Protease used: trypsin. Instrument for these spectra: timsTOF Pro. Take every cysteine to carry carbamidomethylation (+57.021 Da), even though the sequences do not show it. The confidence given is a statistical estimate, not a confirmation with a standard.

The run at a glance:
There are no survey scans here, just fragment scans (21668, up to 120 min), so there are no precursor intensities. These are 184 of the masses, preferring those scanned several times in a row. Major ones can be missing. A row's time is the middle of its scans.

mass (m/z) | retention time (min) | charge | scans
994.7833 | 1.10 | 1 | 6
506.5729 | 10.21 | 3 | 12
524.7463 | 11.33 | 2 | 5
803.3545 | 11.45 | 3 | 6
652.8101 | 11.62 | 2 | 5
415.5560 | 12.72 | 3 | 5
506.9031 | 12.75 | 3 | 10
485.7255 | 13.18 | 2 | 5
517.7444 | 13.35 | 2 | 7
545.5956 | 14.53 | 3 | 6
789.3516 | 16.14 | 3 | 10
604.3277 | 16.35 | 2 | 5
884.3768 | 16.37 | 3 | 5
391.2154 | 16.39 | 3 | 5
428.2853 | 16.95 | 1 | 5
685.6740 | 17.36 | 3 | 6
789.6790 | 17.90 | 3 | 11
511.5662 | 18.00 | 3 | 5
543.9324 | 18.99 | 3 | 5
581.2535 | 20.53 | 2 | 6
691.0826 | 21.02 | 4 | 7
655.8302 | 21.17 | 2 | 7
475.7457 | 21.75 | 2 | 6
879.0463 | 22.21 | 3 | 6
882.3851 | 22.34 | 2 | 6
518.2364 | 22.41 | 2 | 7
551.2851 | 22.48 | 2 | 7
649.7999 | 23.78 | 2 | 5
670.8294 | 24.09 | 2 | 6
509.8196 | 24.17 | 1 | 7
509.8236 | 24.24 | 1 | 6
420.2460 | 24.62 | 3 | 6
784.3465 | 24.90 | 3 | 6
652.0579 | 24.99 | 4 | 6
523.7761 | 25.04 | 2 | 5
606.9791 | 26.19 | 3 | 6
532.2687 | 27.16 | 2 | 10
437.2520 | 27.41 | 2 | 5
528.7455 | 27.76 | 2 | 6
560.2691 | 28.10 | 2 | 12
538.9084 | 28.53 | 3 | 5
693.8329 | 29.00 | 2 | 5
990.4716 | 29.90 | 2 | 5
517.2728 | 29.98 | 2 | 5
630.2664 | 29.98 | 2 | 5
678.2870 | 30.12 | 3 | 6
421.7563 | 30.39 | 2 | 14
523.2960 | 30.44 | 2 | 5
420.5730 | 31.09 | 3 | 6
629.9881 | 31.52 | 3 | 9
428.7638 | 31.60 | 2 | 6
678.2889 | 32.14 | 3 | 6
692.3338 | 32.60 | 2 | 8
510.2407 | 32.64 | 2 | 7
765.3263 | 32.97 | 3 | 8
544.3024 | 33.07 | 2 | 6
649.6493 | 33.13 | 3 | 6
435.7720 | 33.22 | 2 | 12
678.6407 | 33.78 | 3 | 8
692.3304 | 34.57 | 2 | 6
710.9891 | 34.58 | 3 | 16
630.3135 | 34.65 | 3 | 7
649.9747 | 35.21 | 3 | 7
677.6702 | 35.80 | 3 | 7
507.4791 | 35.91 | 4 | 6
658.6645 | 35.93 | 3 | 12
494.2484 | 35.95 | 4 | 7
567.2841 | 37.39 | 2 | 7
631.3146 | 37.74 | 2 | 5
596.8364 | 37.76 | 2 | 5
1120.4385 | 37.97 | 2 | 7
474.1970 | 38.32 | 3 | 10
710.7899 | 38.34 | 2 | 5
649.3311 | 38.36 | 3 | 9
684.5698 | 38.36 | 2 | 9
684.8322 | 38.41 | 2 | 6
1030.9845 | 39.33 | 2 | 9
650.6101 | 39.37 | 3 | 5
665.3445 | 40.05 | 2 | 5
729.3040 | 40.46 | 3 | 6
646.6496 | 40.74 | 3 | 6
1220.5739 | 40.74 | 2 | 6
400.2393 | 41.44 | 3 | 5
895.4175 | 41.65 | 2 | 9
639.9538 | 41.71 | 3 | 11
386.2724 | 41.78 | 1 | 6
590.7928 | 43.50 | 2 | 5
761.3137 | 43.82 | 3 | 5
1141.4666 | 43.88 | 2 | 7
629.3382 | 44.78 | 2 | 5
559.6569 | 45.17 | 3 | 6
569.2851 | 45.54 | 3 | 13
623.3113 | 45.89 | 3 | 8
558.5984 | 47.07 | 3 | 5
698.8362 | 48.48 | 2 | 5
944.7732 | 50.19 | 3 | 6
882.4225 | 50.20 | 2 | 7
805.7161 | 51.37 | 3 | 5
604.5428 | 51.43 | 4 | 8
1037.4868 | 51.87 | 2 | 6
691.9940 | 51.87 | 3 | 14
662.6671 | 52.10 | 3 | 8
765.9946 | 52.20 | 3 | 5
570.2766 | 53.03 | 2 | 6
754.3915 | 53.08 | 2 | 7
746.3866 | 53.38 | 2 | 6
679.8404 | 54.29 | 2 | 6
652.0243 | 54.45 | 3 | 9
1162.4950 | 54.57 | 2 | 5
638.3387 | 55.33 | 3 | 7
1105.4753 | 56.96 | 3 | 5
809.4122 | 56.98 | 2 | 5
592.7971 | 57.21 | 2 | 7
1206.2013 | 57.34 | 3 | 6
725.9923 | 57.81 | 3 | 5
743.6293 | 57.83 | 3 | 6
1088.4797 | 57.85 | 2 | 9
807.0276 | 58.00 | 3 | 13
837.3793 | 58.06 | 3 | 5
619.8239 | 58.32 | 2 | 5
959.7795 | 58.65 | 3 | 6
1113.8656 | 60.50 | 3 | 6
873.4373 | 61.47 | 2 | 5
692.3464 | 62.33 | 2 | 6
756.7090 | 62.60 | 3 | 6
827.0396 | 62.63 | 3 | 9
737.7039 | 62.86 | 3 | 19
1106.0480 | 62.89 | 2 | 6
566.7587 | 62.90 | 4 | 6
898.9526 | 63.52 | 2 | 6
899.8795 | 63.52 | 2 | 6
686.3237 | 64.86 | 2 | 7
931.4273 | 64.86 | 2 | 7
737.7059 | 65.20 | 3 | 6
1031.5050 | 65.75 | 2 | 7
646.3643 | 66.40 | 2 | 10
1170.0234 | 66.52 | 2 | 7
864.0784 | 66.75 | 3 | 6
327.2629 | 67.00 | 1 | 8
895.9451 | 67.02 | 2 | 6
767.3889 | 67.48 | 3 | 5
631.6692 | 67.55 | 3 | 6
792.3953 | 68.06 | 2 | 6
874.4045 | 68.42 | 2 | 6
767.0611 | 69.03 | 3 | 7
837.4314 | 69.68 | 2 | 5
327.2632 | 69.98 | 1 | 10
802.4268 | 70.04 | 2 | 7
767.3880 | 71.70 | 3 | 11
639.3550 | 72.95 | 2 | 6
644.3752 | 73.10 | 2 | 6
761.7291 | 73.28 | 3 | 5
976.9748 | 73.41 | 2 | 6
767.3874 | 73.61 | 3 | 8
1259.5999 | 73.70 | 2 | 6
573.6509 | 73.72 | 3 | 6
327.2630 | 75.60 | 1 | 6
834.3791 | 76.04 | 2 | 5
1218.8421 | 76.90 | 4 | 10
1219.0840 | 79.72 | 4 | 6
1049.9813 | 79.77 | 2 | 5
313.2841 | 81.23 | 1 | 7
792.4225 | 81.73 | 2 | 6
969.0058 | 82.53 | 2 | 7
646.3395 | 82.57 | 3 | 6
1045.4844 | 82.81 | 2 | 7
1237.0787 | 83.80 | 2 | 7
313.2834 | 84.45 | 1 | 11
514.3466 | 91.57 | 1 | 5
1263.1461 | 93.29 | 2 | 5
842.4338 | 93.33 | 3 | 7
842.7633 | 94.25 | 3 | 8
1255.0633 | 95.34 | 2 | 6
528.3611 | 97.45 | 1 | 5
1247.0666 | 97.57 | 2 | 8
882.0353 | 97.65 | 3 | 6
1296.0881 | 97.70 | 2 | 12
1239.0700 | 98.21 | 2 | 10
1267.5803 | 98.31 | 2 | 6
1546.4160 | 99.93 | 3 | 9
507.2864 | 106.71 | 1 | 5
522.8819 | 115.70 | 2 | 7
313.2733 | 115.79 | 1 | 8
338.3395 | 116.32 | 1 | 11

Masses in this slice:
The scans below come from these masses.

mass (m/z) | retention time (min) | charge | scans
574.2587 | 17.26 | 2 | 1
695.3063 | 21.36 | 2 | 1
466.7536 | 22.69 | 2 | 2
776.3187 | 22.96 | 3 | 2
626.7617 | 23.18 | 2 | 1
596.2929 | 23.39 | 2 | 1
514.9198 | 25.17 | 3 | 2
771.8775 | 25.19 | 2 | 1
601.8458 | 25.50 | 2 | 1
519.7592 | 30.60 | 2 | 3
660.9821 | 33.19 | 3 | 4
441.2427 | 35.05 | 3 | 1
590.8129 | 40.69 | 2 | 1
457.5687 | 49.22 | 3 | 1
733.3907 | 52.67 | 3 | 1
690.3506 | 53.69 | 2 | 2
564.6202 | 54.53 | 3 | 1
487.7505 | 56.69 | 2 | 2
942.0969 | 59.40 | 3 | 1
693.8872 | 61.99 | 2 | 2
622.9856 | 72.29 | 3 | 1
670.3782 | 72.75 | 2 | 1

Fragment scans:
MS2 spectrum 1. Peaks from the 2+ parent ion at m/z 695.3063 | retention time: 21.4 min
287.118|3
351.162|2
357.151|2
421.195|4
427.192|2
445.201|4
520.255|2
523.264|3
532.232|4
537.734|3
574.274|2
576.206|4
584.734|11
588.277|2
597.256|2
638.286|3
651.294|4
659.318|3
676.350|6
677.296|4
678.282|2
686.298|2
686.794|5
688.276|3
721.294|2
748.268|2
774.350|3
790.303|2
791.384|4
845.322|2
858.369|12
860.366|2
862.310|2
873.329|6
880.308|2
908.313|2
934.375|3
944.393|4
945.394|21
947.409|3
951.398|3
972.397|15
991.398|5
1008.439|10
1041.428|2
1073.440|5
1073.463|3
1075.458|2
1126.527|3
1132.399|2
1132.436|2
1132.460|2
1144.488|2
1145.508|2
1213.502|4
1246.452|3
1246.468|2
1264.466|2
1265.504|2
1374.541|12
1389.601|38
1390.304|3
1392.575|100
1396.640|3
Assigned peaks: 523.26: y4; 638.29: y5 +D; 858.37: y7 +YG; 945.39: y8 +S; 1073.46: y9 +Q; 1144.49: y10 +A; 445.20: b5; 532.23: b6 +S; 1213.50: y11-H2O; 427.19: b5-H2O; 677.30: b7-H2O; 678.28: b7-NH3; 686.30: precursor-H2O^2; 686.79: precursor-NH3^2; 1389.60: precursor
Call: TGSAQSYGDFNSR
Estimated confidence: confident

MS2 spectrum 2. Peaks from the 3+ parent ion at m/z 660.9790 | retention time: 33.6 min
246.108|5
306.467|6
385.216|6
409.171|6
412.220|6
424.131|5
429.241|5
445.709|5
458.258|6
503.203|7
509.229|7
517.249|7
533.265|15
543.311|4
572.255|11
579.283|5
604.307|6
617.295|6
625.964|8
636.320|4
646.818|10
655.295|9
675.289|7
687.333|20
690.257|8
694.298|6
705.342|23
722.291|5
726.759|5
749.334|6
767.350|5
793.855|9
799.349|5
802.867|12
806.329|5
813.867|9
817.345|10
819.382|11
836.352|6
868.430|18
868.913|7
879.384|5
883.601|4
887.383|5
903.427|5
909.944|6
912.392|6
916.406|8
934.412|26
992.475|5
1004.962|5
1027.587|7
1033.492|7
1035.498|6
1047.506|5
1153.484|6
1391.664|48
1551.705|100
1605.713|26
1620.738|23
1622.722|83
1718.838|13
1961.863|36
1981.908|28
Assigned peaks: nothing assigned
Call: not identified

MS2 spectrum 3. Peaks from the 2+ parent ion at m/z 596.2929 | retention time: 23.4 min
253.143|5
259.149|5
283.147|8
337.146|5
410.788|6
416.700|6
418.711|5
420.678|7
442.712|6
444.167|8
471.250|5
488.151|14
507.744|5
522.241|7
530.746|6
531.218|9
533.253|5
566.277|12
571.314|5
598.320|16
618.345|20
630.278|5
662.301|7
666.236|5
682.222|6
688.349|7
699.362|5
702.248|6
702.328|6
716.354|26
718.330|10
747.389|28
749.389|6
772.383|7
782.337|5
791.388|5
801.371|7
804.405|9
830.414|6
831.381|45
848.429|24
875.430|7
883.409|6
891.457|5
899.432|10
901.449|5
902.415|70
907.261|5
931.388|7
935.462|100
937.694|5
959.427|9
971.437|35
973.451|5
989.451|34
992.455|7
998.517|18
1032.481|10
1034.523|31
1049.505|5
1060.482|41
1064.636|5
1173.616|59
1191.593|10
Assigned peaks: nothing assigned
Call: none found

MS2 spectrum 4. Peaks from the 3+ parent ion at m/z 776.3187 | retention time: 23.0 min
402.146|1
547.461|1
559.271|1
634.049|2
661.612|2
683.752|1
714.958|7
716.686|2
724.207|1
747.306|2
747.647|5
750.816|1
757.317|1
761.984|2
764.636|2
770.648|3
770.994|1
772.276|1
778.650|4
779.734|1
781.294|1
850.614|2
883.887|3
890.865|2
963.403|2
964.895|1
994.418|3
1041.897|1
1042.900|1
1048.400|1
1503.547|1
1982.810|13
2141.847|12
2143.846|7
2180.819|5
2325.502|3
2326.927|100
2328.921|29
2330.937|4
Assigned peaks: 559.27: y10^2; 963.40: y16^2; 1982.81: y17 +G; 661.61: y17^3; 747.31: y19^3 +PC; 402.15: b4; 683.75: b11^2; 2180.82: b19; 1503.55: b13-NH3; 770.65: precursor-NH3^3; 2326.93: precursor; 747.65: y19^3 13C
Call: SPCGCCSQCLRGPNETCGVK
Estimated confidence: probable

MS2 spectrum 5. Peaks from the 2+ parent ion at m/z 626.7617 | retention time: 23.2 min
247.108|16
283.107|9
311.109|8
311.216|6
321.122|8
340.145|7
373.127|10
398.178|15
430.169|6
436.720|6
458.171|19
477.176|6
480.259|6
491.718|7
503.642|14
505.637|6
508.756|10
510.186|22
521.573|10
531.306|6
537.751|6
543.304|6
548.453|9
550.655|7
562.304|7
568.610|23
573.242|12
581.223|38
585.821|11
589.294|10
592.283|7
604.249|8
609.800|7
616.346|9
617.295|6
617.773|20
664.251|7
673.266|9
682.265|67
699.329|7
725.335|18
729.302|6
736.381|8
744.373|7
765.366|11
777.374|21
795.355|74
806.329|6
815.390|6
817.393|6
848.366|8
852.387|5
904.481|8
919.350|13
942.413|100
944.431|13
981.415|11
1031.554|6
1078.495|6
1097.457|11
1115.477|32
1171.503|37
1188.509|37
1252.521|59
Assigned peaks: 373.13: y3 +HCG; 510.19: y4 +H; 581.22: y5 +A; 682.27: y6 +T; 795.36: y7 +L; 398.18: y7^2; 942.41: y8 +F; 311.11: b2 +M(ox)Y; 458.17: b3 +F; 664.25: y6-H2O; 247.11: b2-CH4SO; 725.34: b6-H2O; 283.11: a2; 1252.52: precursor
Call: M(ox)YFLTAHHCG
Estimated confidence: confident

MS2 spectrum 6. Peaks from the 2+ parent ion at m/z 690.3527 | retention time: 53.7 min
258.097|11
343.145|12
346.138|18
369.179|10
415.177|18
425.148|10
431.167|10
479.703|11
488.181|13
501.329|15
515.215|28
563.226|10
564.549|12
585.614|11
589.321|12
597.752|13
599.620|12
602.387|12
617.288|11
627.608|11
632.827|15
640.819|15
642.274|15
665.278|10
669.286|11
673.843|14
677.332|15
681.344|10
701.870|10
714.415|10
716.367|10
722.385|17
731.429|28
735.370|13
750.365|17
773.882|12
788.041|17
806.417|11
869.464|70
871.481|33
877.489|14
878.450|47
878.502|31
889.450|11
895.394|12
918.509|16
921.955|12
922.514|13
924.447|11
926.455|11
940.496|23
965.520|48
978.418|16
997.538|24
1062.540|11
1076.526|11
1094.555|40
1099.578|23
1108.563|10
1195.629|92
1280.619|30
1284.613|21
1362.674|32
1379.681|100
Assigned peaks: 501.33: y5; 602.39: y6 +T; 731.43: y7 +E; 878.50: y8 +F; 965.52: y9 +S; 1094.56: y10 +E; 1280.62: y12 +GE; 640.82: y12^2; 415.18: b4; 978.42: b9; 714.42: y7-NH3; 681.34: precursor-H2O^2
Call: VGEESFETVIAAK
Estimated confidence: confident

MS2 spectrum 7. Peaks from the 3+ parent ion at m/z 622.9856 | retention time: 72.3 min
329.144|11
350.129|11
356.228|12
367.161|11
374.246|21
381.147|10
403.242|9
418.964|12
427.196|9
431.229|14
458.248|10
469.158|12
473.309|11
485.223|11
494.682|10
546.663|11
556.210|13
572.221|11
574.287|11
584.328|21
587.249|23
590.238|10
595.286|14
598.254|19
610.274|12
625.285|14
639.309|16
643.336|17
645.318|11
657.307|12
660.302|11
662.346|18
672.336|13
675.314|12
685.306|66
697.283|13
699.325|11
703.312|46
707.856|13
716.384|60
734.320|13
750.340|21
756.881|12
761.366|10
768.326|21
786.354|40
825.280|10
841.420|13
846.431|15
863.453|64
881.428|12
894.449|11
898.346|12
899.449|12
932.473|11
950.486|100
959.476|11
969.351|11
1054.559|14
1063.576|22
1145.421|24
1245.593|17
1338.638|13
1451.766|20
Assigned peaks: 374.25: y3 +LNK; 473.31: y4 +V; 716.38: y6 +DQ; 863.45: y7 +F; 950.49: y8 +S; 1063.58: y9 +I; 590.24: b6; 703.31: b7 +I; 356.23: y3-H2O; 584.33: y5-NH3; 846.43: y7-NH3; 932.47: y8-H2O; 572.22: b6-H2O; 685.31: b7-H2O; 786.35: b8-H2O; 899.45: b9-H2O; 350.13: int(SFD)
Call: TGQSESITISFDQVLNK
Estimated confidence: confident

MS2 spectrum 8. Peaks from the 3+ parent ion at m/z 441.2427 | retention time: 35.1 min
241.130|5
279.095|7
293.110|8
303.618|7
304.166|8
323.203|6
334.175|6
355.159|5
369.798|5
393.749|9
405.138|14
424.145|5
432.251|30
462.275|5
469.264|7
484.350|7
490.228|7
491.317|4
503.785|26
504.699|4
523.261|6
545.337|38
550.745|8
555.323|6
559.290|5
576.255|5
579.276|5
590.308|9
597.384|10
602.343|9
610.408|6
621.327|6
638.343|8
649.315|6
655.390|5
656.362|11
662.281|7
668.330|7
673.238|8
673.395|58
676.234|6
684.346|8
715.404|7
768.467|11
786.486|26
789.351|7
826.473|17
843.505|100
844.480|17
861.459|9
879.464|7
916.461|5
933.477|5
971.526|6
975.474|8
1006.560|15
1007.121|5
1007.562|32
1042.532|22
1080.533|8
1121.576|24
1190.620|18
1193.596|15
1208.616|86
Assigned peaks: 432.25: y3 +REK; 545.34: y4 +L; 673.40: y5 +Q; 786.49: y6 +L; 393.75: y6^2; 843.51: y7 +G; 1006.56: y8 +Y; 503.79: y8^2; 1121.58: y9 +D; 1208.62: y10 +S; 649.32: b6; 655.39: y5-H2O; 656.36: y5-NH3; 768.47: y6-H2O; 826.47: y7-NH3; 1190.62: y10-H2O; 279.10: int(DY); 334.18: int(YGL)
Call: LSDYGLQLREK
Estimated confidence: confident

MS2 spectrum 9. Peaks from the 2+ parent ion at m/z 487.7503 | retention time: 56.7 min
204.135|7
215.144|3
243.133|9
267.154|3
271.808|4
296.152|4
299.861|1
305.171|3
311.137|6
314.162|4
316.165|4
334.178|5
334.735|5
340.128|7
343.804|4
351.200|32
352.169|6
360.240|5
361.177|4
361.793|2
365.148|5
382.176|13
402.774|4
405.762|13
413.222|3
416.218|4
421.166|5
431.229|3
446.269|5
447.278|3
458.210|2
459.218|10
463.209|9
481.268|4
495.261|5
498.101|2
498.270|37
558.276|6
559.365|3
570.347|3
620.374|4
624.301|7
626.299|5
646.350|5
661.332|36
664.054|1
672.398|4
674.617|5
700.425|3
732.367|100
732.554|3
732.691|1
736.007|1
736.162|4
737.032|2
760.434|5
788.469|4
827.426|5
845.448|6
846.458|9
Assigned peaks: 204.14: y2 +GK; 351.20: y3 +F; 498.27: y4 +F; 661.33: y5 +Y; 732.37: y6 +A; 845.45: y7 +I; 243.13: b2 +EI; 624.30: b5 +AYF; 334.18: y3-NH3; 459.22: b4-H2O; 311.14: int(YF); 382.18: int(AYF); 495.26: int(IAYF)
Call: EIAYFFGK
Estimated confidence: confident

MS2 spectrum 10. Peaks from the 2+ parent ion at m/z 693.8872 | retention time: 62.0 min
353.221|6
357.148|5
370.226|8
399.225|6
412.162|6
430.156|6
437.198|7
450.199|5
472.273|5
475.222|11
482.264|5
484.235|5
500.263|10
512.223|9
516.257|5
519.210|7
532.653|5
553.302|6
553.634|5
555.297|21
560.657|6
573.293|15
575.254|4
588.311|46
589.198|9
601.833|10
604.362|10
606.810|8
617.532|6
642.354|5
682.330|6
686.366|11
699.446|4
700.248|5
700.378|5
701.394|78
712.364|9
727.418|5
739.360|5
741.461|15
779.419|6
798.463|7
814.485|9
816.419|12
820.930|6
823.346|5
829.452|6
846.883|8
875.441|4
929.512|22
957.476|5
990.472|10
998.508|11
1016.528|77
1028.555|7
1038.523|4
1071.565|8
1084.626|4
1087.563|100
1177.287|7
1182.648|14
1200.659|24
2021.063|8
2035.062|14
Assigned peaks: 475.22: y4; 588.31: y5 +I; 701.39: y6 +L; 814.49: y7 +L; 929.51: y8 +D; 1016.53: y9 +S; 1087.56: y10 +A; 1200.66: y11 +I; 573.29: b6; 686.37: b7 +L; 399.23: y7-NH3^2; 998.51: y9-H2O; 500.26: y9-NH3^2; 1182.65: y11-H2O; 353.22: b4-H2O
Call: SVIASDLLIDNAR
Estimated confidence: confident

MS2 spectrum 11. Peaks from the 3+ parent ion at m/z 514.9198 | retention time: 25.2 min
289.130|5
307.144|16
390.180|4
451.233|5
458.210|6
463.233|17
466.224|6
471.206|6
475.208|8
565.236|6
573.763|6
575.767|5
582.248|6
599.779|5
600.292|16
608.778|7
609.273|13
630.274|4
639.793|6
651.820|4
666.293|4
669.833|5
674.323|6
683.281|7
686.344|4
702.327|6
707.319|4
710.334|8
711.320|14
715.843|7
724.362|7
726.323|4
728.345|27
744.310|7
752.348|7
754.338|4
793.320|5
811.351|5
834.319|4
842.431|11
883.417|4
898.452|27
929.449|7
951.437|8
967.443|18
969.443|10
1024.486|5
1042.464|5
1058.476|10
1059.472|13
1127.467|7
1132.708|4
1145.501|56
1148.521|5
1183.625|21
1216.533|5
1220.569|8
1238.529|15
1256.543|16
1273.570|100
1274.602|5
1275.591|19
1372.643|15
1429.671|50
Assigned peaks: 307.14: y2 +CK; 463.23: y4 +GV; 600.29: y5 +H; 728.35: y6 +Q; 898.45: y8 +GI; 1058.48: y9 +C; 1145.50: y10 +S; 1216.53: y11 +A; 608.78: y11^2; 1273.57: y12 +G; 1372.64: y13 +V; 1429.67: y14 +G; 702.33: b8; 289.13: y2-H2O; 711.32: y6-NH3; 599.78: y11-H2O^2; 1256.54: y12-NH3; 674.32: a8; 1059.47: y9 13C
Call: LGVGASCGIQHGVCK
Estimated confidence: confident

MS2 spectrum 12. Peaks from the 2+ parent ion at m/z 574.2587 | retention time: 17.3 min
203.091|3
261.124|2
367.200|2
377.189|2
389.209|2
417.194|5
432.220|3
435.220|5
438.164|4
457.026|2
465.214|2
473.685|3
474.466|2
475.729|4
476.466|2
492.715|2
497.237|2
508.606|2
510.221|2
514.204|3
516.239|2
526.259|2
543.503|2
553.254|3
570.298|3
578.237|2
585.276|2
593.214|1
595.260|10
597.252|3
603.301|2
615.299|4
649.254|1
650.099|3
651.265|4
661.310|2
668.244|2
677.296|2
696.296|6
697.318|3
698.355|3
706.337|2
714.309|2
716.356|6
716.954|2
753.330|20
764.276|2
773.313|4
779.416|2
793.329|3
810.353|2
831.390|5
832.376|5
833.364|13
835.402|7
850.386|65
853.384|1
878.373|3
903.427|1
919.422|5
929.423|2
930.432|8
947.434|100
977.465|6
Assigned peaks: 595.26: y4; 696.30: y5 +T; 753.33: y6 +G; 850.39: y7 +P; 947.43: y8 +P; 553.25: b6; 810.35: b8 +CP; 578.24: y4-NH3; 832.38: y7-H2O; 833.36: y7-NH3; 929.42: y8-H2O; 465.21: y8-H2O^2; 377.19: b4-H2O; 261.12: int(PY)
Call: EAPPGTCPYR
Estimated confidence: confident

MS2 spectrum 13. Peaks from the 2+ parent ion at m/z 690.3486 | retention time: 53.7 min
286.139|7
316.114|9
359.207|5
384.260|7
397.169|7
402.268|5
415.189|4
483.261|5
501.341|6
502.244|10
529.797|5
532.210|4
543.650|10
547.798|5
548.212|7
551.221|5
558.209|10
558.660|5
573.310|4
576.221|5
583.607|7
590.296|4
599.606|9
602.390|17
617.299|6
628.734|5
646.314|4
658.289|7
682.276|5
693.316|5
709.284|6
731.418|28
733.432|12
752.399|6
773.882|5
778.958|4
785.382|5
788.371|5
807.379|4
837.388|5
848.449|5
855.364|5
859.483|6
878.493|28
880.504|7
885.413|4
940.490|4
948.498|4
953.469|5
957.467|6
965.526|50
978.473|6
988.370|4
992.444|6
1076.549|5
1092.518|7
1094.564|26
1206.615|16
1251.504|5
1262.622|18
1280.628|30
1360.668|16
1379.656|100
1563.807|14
The same precursor as scan 6 and at about the same time. Shared peaks include scan 6's y5, y6, y7, y8, y9, y10 and y12.
Assigned peaks: 402.27: y4; 501.34: y5 +V; 602.39: y6 +T; 731.42: y7 +E; 878.49: y8 +F; 965.53: y9 +S; 483.26: y9^2; 1094.56: y10 +E; 547.80: y10^2; 1280.63: y12 +GE; 286.14: b3 +VGE; 415.19: b4 +E; 384.26: y4-H2O; 948.50: y9-NH3; 1076.55: y10-H2O; 1262.62: y12-H2O; 397.17: b4-H2O; 316.11: int(GEE)
Call: VGEESFETVIAAK
Estimated confidence: confident

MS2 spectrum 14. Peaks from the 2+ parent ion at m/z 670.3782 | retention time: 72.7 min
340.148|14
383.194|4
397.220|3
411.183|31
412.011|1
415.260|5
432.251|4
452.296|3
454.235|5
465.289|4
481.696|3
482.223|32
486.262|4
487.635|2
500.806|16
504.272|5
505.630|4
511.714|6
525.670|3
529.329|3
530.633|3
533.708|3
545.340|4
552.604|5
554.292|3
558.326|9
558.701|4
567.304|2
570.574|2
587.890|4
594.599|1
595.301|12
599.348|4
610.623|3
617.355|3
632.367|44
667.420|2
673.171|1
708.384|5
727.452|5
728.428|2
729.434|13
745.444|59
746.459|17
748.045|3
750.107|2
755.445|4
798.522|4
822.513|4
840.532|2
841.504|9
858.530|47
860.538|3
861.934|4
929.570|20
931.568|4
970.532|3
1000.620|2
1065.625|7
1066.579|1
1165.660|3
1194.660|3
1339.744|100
Assigned peaks: 432.25: y3 +REK; 545.34: y4 +L; 632.37: y5 +S; 745.44: y6 +L; 858.53: y7 +I; 929.57: y8 +A; 465.29: y8^2; 1000.62: y9 +A; 500.81: y9^2; 558.33: y10^2 +D; 340.15: b3 +(pyro)-QLD; 411.18: b4 +A; 482.22: b5 +A; 595.30: b6 +I; 708.38: b7 +L; 727.45: y6-H2O; 728.43: y6-NH3; 840.53: y7-H2O; 841.50: y7-NH3; 1339.74: precursor; 486.26: int(SLRE)
Call: (pyro)-QLDAAILSLREK
Estimated confidence: confident

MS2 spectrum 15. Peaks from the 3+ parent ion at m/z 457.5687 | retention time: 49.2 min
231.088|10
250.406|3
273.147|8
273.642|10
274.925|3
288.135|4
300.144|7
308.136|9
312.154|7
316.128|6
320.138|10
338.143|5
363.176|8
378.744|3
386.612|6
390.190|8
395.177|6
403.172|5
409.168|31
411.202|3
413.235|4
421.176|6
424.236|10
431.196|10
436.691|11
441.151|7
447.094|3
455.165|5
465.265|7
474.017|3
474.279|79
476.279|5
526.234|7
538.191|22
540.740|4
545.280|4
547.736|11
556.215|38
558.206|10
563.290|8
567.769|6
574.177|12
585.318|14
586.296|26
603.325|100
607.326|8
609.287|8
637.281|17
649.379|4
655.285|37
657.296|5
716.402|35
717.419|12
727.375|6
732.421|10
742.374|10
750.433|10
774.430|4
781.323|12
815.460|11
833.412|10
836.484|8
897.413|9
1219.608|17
Assigned peaks: 474.28: y3 +WIR; 603.33: y4 +E; 716.40: y5 +I; 815.46: y6 +V; 338.14: b3 +EHA; 556.22: b5 +AM(ox); 655.29: b6 +V; 897.41: b8 +IE; 585.32: y4-H2O; 586.30: y4-NH3; 320.14: b3-H2O; 637.28: b6-H2O; 833.41: b8-CH4SO; 288.14: int(EW-CO); 316.13: int(EW)
Call: EHAAM(ox)VIEWIR
Estimated confidence: confident

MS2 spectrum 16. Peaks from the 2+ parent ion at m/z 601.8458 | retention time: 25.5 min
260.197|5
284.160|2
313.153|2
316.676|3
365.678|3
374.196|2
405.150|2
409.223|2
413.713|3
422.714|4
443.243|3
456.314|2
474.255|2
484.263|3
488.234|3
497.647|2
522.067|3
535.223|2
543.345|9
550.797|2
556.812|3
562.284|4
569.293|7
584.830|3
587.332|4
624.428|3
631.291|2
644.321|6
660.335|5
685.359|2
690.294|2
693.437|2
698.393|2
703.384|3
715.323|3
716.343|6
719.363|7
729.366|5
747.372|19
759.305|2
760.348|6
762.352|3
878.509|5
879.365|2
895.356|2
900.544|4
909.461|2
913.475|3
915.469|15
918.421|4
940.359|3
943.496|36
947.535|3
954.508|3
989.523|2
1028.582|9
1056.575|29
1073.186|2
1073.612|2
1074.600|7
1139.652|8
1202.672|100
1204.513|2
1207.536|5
Assigned peaks: 260.20: y2 +IK; 456.31: y4 +PV; 543.35: y5 +S; 660.34: b5; 747.37: b6 +S; 374.20: b6^2; 422.71: b7^2 +P; 943.50: b8 +V; 1056.58: b9 +I; 729.37: b6-H2O; 365.68: b6-NH3^2; 413.71: b7-H2O^2; 1028.58: a9; 1202.67: precursor; 284.16: int(VSP)
Call: FRQEVSPVIK
Estimated confidence: probable

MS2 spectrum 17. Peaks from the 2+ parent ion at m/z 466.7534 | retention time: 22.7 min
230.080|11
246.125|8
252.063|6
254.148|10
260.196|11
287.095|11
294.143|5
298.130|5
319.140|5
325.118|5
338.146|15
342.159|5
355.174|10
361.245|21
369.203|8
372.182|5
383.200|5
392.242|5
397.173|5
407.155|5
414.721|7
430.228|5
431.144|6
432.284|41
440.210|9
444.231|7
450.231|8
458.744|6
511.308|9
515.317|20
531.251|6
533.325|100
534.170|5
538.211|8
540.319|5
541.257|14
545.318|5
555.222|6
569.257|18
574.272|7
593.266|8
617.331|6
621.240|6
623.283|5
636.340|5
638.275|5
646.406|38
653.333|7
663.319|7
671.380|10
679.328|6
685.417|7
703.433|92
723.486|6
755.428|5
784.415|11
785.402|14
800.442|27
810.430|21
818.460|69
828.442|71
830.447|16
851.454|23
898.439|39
Assigned peaks: 260.20: y2 +IK; 361.25: y3 +T; 432.28: y4 +A; 533.33: y5 +T; 646.41: y6 +I; 703.43: y7 +G; 818.46: y8 +D; 230.08: b2 +ND; 287.10: b3 +G; 515.32: y5-H2O; 685.42: y7-H2O; 800.44: y8-H2O
Call: NDGITATIK
Estimated confidence: confident

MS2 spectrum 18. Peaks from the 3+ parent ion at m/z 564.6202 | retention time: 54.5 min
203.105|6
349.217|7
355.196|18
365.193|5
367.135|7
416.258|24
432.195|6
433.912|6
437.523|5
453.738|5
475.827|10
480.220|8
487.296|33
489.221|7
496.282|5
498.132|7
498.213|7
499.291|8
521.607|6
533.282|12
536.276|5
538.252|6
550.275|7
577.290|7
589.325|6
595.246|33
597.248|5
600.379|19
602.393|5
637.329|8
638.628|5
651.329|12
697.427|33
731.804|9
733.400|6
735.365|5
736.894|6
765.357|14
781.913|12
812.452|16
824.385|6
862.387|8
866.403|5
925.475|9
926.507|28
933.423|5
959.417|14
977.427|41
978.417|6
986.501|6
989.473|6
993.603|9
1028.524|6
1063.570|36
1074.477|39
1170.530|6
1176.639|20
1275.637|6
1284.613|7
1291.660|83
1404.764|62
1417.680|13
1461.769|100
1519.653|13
Assigned peaks: 416.26: y3 +LQR; 487.30: y4 +A; 600.38: y5 +L; 697.43: y6 +P; 349.22: y6^2; 812.45: y7 +D; 926.51: y8 +N; 1063.57: y9 +H; 1176.64: y10 +L; 1291.66: y11 +D; 1404.76: y12 +I; 1461.77: y13 +G; 781.91: y14^2 +T; 521.61: y14^3; 637.33: y11-H2O^2; 498.21: b5-H2O; 862.39: b8-H2O; 432.20: b8-NH3^2; 977.43: b9-H2O; 978.42: b9-NH3; 489.22: b9-H2O^2; 1074.48: b10-H2O; 203.11: a2; 365.19: int(LHN); 367.14: int(HND); 480.22: int(DLHN)
Call: ETGIDLHNDPLALQR
Estimated confidence: confident

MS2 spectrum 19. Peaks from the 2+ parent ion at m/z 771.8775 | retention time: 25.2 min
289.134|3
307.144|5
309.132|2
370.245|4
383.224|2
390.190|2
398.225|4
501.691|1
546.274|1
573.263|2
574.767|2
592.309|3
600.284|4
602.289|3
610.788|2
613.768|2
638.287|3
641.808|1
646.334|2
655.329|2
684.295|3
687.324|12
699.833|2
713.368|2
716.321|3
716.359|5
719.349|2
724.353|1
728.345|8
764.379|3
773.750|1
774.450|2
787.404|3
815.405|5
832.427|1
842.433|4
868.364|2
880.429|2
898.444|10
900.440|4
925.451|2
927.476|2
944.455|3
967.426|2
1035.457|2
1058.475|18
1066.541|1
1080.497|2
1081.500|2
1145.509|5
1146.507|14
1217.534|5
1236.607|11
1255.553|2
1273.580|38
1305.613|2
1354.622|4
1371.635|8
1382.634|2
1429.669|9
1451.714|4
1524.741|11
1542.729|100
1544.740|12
The same neutral mass as scan 11, in a different charge state and at about the same time. The peaks in common include that scan's y2, y5, y6, y8, y9, y10, y12 and y14.
Assigned peaks: 307.14: y2 +CK; 600.28: y5 +HGV; 728.35: y6 +Q; 898.44: y8 +GI; 1058.48: y9 +C; 1145.51: y10 +S; 573.26: y10^2; 1273.58: y12 +GA; 1429.67: y14 +GV; 815.41: b9; 1080.50: b11 +QH; 1236.61: b13 +GV; 1255.55: y12-H2O; 1354.62: y13-H2O; 925.45: b10-H2O; 787.40: a9; 1081.50: b11 13C
Call: LGVGASCGIQHGVCK
Estimated confidence: confident

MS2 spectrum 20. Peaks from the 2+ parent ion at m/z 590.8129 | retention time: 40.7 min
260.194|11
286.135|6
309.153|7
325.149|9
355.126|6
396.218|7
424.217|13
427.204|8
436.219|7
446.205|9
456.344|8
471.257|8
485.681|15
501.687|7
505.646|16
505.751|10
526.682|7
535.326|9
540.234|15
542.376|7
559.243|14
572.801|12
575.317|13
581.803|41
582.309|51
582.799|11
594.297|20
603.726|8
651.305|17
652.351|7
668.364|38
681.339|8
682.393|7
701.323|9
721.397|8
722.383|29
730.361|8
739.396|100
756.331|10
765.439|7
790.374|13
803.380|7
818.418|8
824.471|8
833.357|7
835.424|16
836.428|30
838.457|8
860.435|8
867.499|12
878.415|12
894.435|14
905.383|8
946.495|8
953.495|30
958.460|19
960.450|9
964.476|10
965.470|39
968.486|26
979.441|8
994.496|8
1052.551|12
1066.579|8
Assigned peaks: 260.19: y2 +LK; 668.36: y6; 739.40: y7 +A; 838.46: y8 +V; 953.50: y9 +D; 1052.55: y10 +V; 721.40: y7-H2O; 722.38: y7-NH3; 325.15: b3-H2O; 424.22: b4-H2O; 581.80: precursor-H2O^2; 582.31: precursor-NH3^2
Call: QVDVAAYSSLK
Estimated confidence: confident

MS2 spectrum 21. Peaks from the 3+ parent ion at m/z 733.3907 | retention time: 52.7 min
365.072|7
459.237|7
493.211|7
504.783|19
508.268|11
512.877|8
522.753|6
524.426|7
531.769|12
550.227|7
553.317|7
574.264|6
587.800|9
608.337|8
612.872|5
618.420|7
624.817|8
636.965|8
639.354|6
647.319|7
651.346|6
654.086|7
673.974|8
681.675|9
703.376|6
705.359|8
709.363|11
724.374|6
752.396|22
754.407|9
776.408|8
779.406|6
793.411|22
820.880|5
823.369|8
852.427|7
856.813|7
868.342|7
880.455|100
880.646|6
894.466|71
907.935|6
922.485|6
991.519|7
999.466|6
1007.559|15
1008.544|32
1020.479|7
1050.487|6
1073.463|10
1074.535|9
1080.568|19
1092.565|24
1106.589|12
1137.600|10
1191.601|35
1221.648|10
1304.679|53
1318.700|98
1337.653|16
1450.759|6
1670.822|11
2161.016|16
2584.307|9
Assigned peaks: 608.34: y5; 793.41: y7 +GQ; 894.47: y8 +T; 1007.56: y9 +L; 1221.65: y11 +DV; 1318.70: y12 +P; 922.49: y17^2; 752.40: b7; 880.46: b8 +Q; 1092.57: b10 +PD; 1191.60: b11 +V; 1304.68: b12 +L; 703.38: b13^2 +T; 776.41: y7-NH3; 651.35: y12-NH3^2; 779.41: y14-NH3^2; 991.52: y18-H2O^2; 1074.54: b10-H2O; 587.80: b11-NH3^2
Call: TPRAPTQQPDVLTGQNFSLK
Estimated confidence: probable

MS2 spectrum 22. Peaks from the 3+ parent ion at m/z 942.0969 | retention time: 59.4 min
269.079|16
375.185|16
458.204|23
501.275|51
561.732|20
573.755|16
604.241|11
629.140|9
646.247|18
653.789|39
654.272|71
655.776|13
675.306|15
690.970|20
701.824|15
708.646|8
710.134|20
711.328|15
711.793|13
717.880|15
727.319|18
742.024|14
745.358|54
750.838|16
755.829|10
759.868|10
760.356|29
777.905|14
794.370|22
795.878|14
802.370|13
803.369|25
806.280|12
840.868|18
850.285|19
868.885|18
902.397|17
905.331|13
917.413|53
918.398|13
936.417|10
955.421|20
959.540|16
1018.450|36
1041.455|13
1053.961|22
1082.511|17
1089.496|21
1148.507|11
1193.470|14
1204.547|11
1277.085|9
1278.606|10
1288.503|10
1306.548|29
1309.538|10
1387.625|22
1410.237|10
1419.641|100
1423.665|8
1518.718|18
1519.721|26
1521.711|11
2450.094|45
Assigned peaks: 501.28: y4; 745.36: y6 +PM(ox); 802.37: y7 +G; 917.41: y8 +D; 1018.45: y9 +T; 1089.50: y10 +A; 573.76: y11^2 +G; 1306.55: y12 +C; 653.79: y12^2; 759.87: y14^2 +LV; 1193.47: b12; 1419.64: b14 +IL; 1518.72: b15 +V; 1082.51: y11-CH4SO; 1387.63: y13-H2O; 750.84: y14-H2O^2; 936.42: precursor-NH3^3; 1519.72: b15 13C
Call: NMITGAAQM(diox)DGAILVCGATDGPM(ox)PQTR
Estimated confidence: unlikely
Also possible: NM(diox)ITGAAQMDGAILVCGATDGPM(ox)PQTR (unlikely)
Same sequence; the site is what is uncertain.

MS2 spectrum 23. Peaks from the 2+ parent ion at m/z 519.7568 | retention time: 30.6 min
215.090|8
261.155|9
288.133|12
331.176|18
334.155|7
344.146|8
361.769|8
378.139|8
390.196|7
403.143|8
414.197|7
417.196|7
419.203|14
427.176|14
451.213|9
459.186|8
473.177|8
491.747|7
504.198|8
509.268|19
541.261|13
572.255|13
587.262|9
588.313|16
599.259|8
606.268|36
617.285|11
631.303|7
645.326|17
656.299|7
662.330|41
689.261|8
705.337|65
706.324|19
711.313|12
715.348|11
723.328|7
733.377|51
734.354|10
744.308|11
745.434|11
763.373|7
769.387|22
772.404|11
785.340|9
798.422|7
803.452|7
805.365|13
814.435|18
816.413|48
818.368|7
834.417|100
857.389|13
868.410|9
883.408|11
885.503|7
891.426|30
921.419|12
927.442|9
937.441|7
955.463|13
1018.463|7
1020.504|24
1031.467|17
Assigned peaks: 261.16: y2 +NK; 390.20: y3 +E; 606.27: y5 +ES; 705.34: y6 +V; 891.43: y7 +W; 334.16: b2 +FW
Call: FWVESENK
Estimated confidence: probable

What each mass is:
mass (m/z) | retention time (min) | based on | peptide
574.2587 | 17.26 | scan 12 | EAPPGTCPYR
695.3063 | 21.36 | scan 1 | TGSAQSYGDFNSR
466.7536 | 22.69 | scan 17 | NDGITATIK
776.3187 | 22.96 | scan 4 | SPCGCCSQCLRGPNETCGVK
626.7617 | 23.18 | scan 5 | M(ox)YFLTAHHCG
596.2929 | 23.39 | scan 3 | unknown
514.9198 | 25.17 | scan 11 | LGVGASCGIQHGVCK
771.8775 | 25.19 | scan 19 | LGVGASCGIQHGVCK
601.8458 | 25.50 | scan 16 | FRQEVSPVIK
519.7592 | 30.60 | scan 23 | FWVESENK
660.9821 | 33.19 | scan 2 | unknown
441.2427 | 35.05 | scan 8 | LSDYGLQLREK
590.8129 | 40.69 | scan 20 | QVDVAAYSSLK
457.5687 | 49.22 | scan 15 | EHAAM(ox)VIEWIR
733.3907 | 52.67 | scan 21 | TPRAPTQQPDVLTGQNFSLK
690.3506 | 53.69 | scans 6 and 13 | VGEESFETVIAAK
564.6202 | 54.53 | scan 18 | ETGIDLHNDPLALQR
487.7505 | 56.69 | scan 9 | EIAYFFGK
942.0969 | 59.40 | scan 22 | NMITGAAQM(diox)DGAILVCGATDGPM(ox)PQTR (only a guess)
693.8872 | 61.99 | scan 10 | SVIASDLLIDNAR
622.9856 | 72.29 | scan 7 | TGQSESITISFDQVLNK
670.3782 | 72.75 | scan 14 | (pyro)-QLDAAILSLREK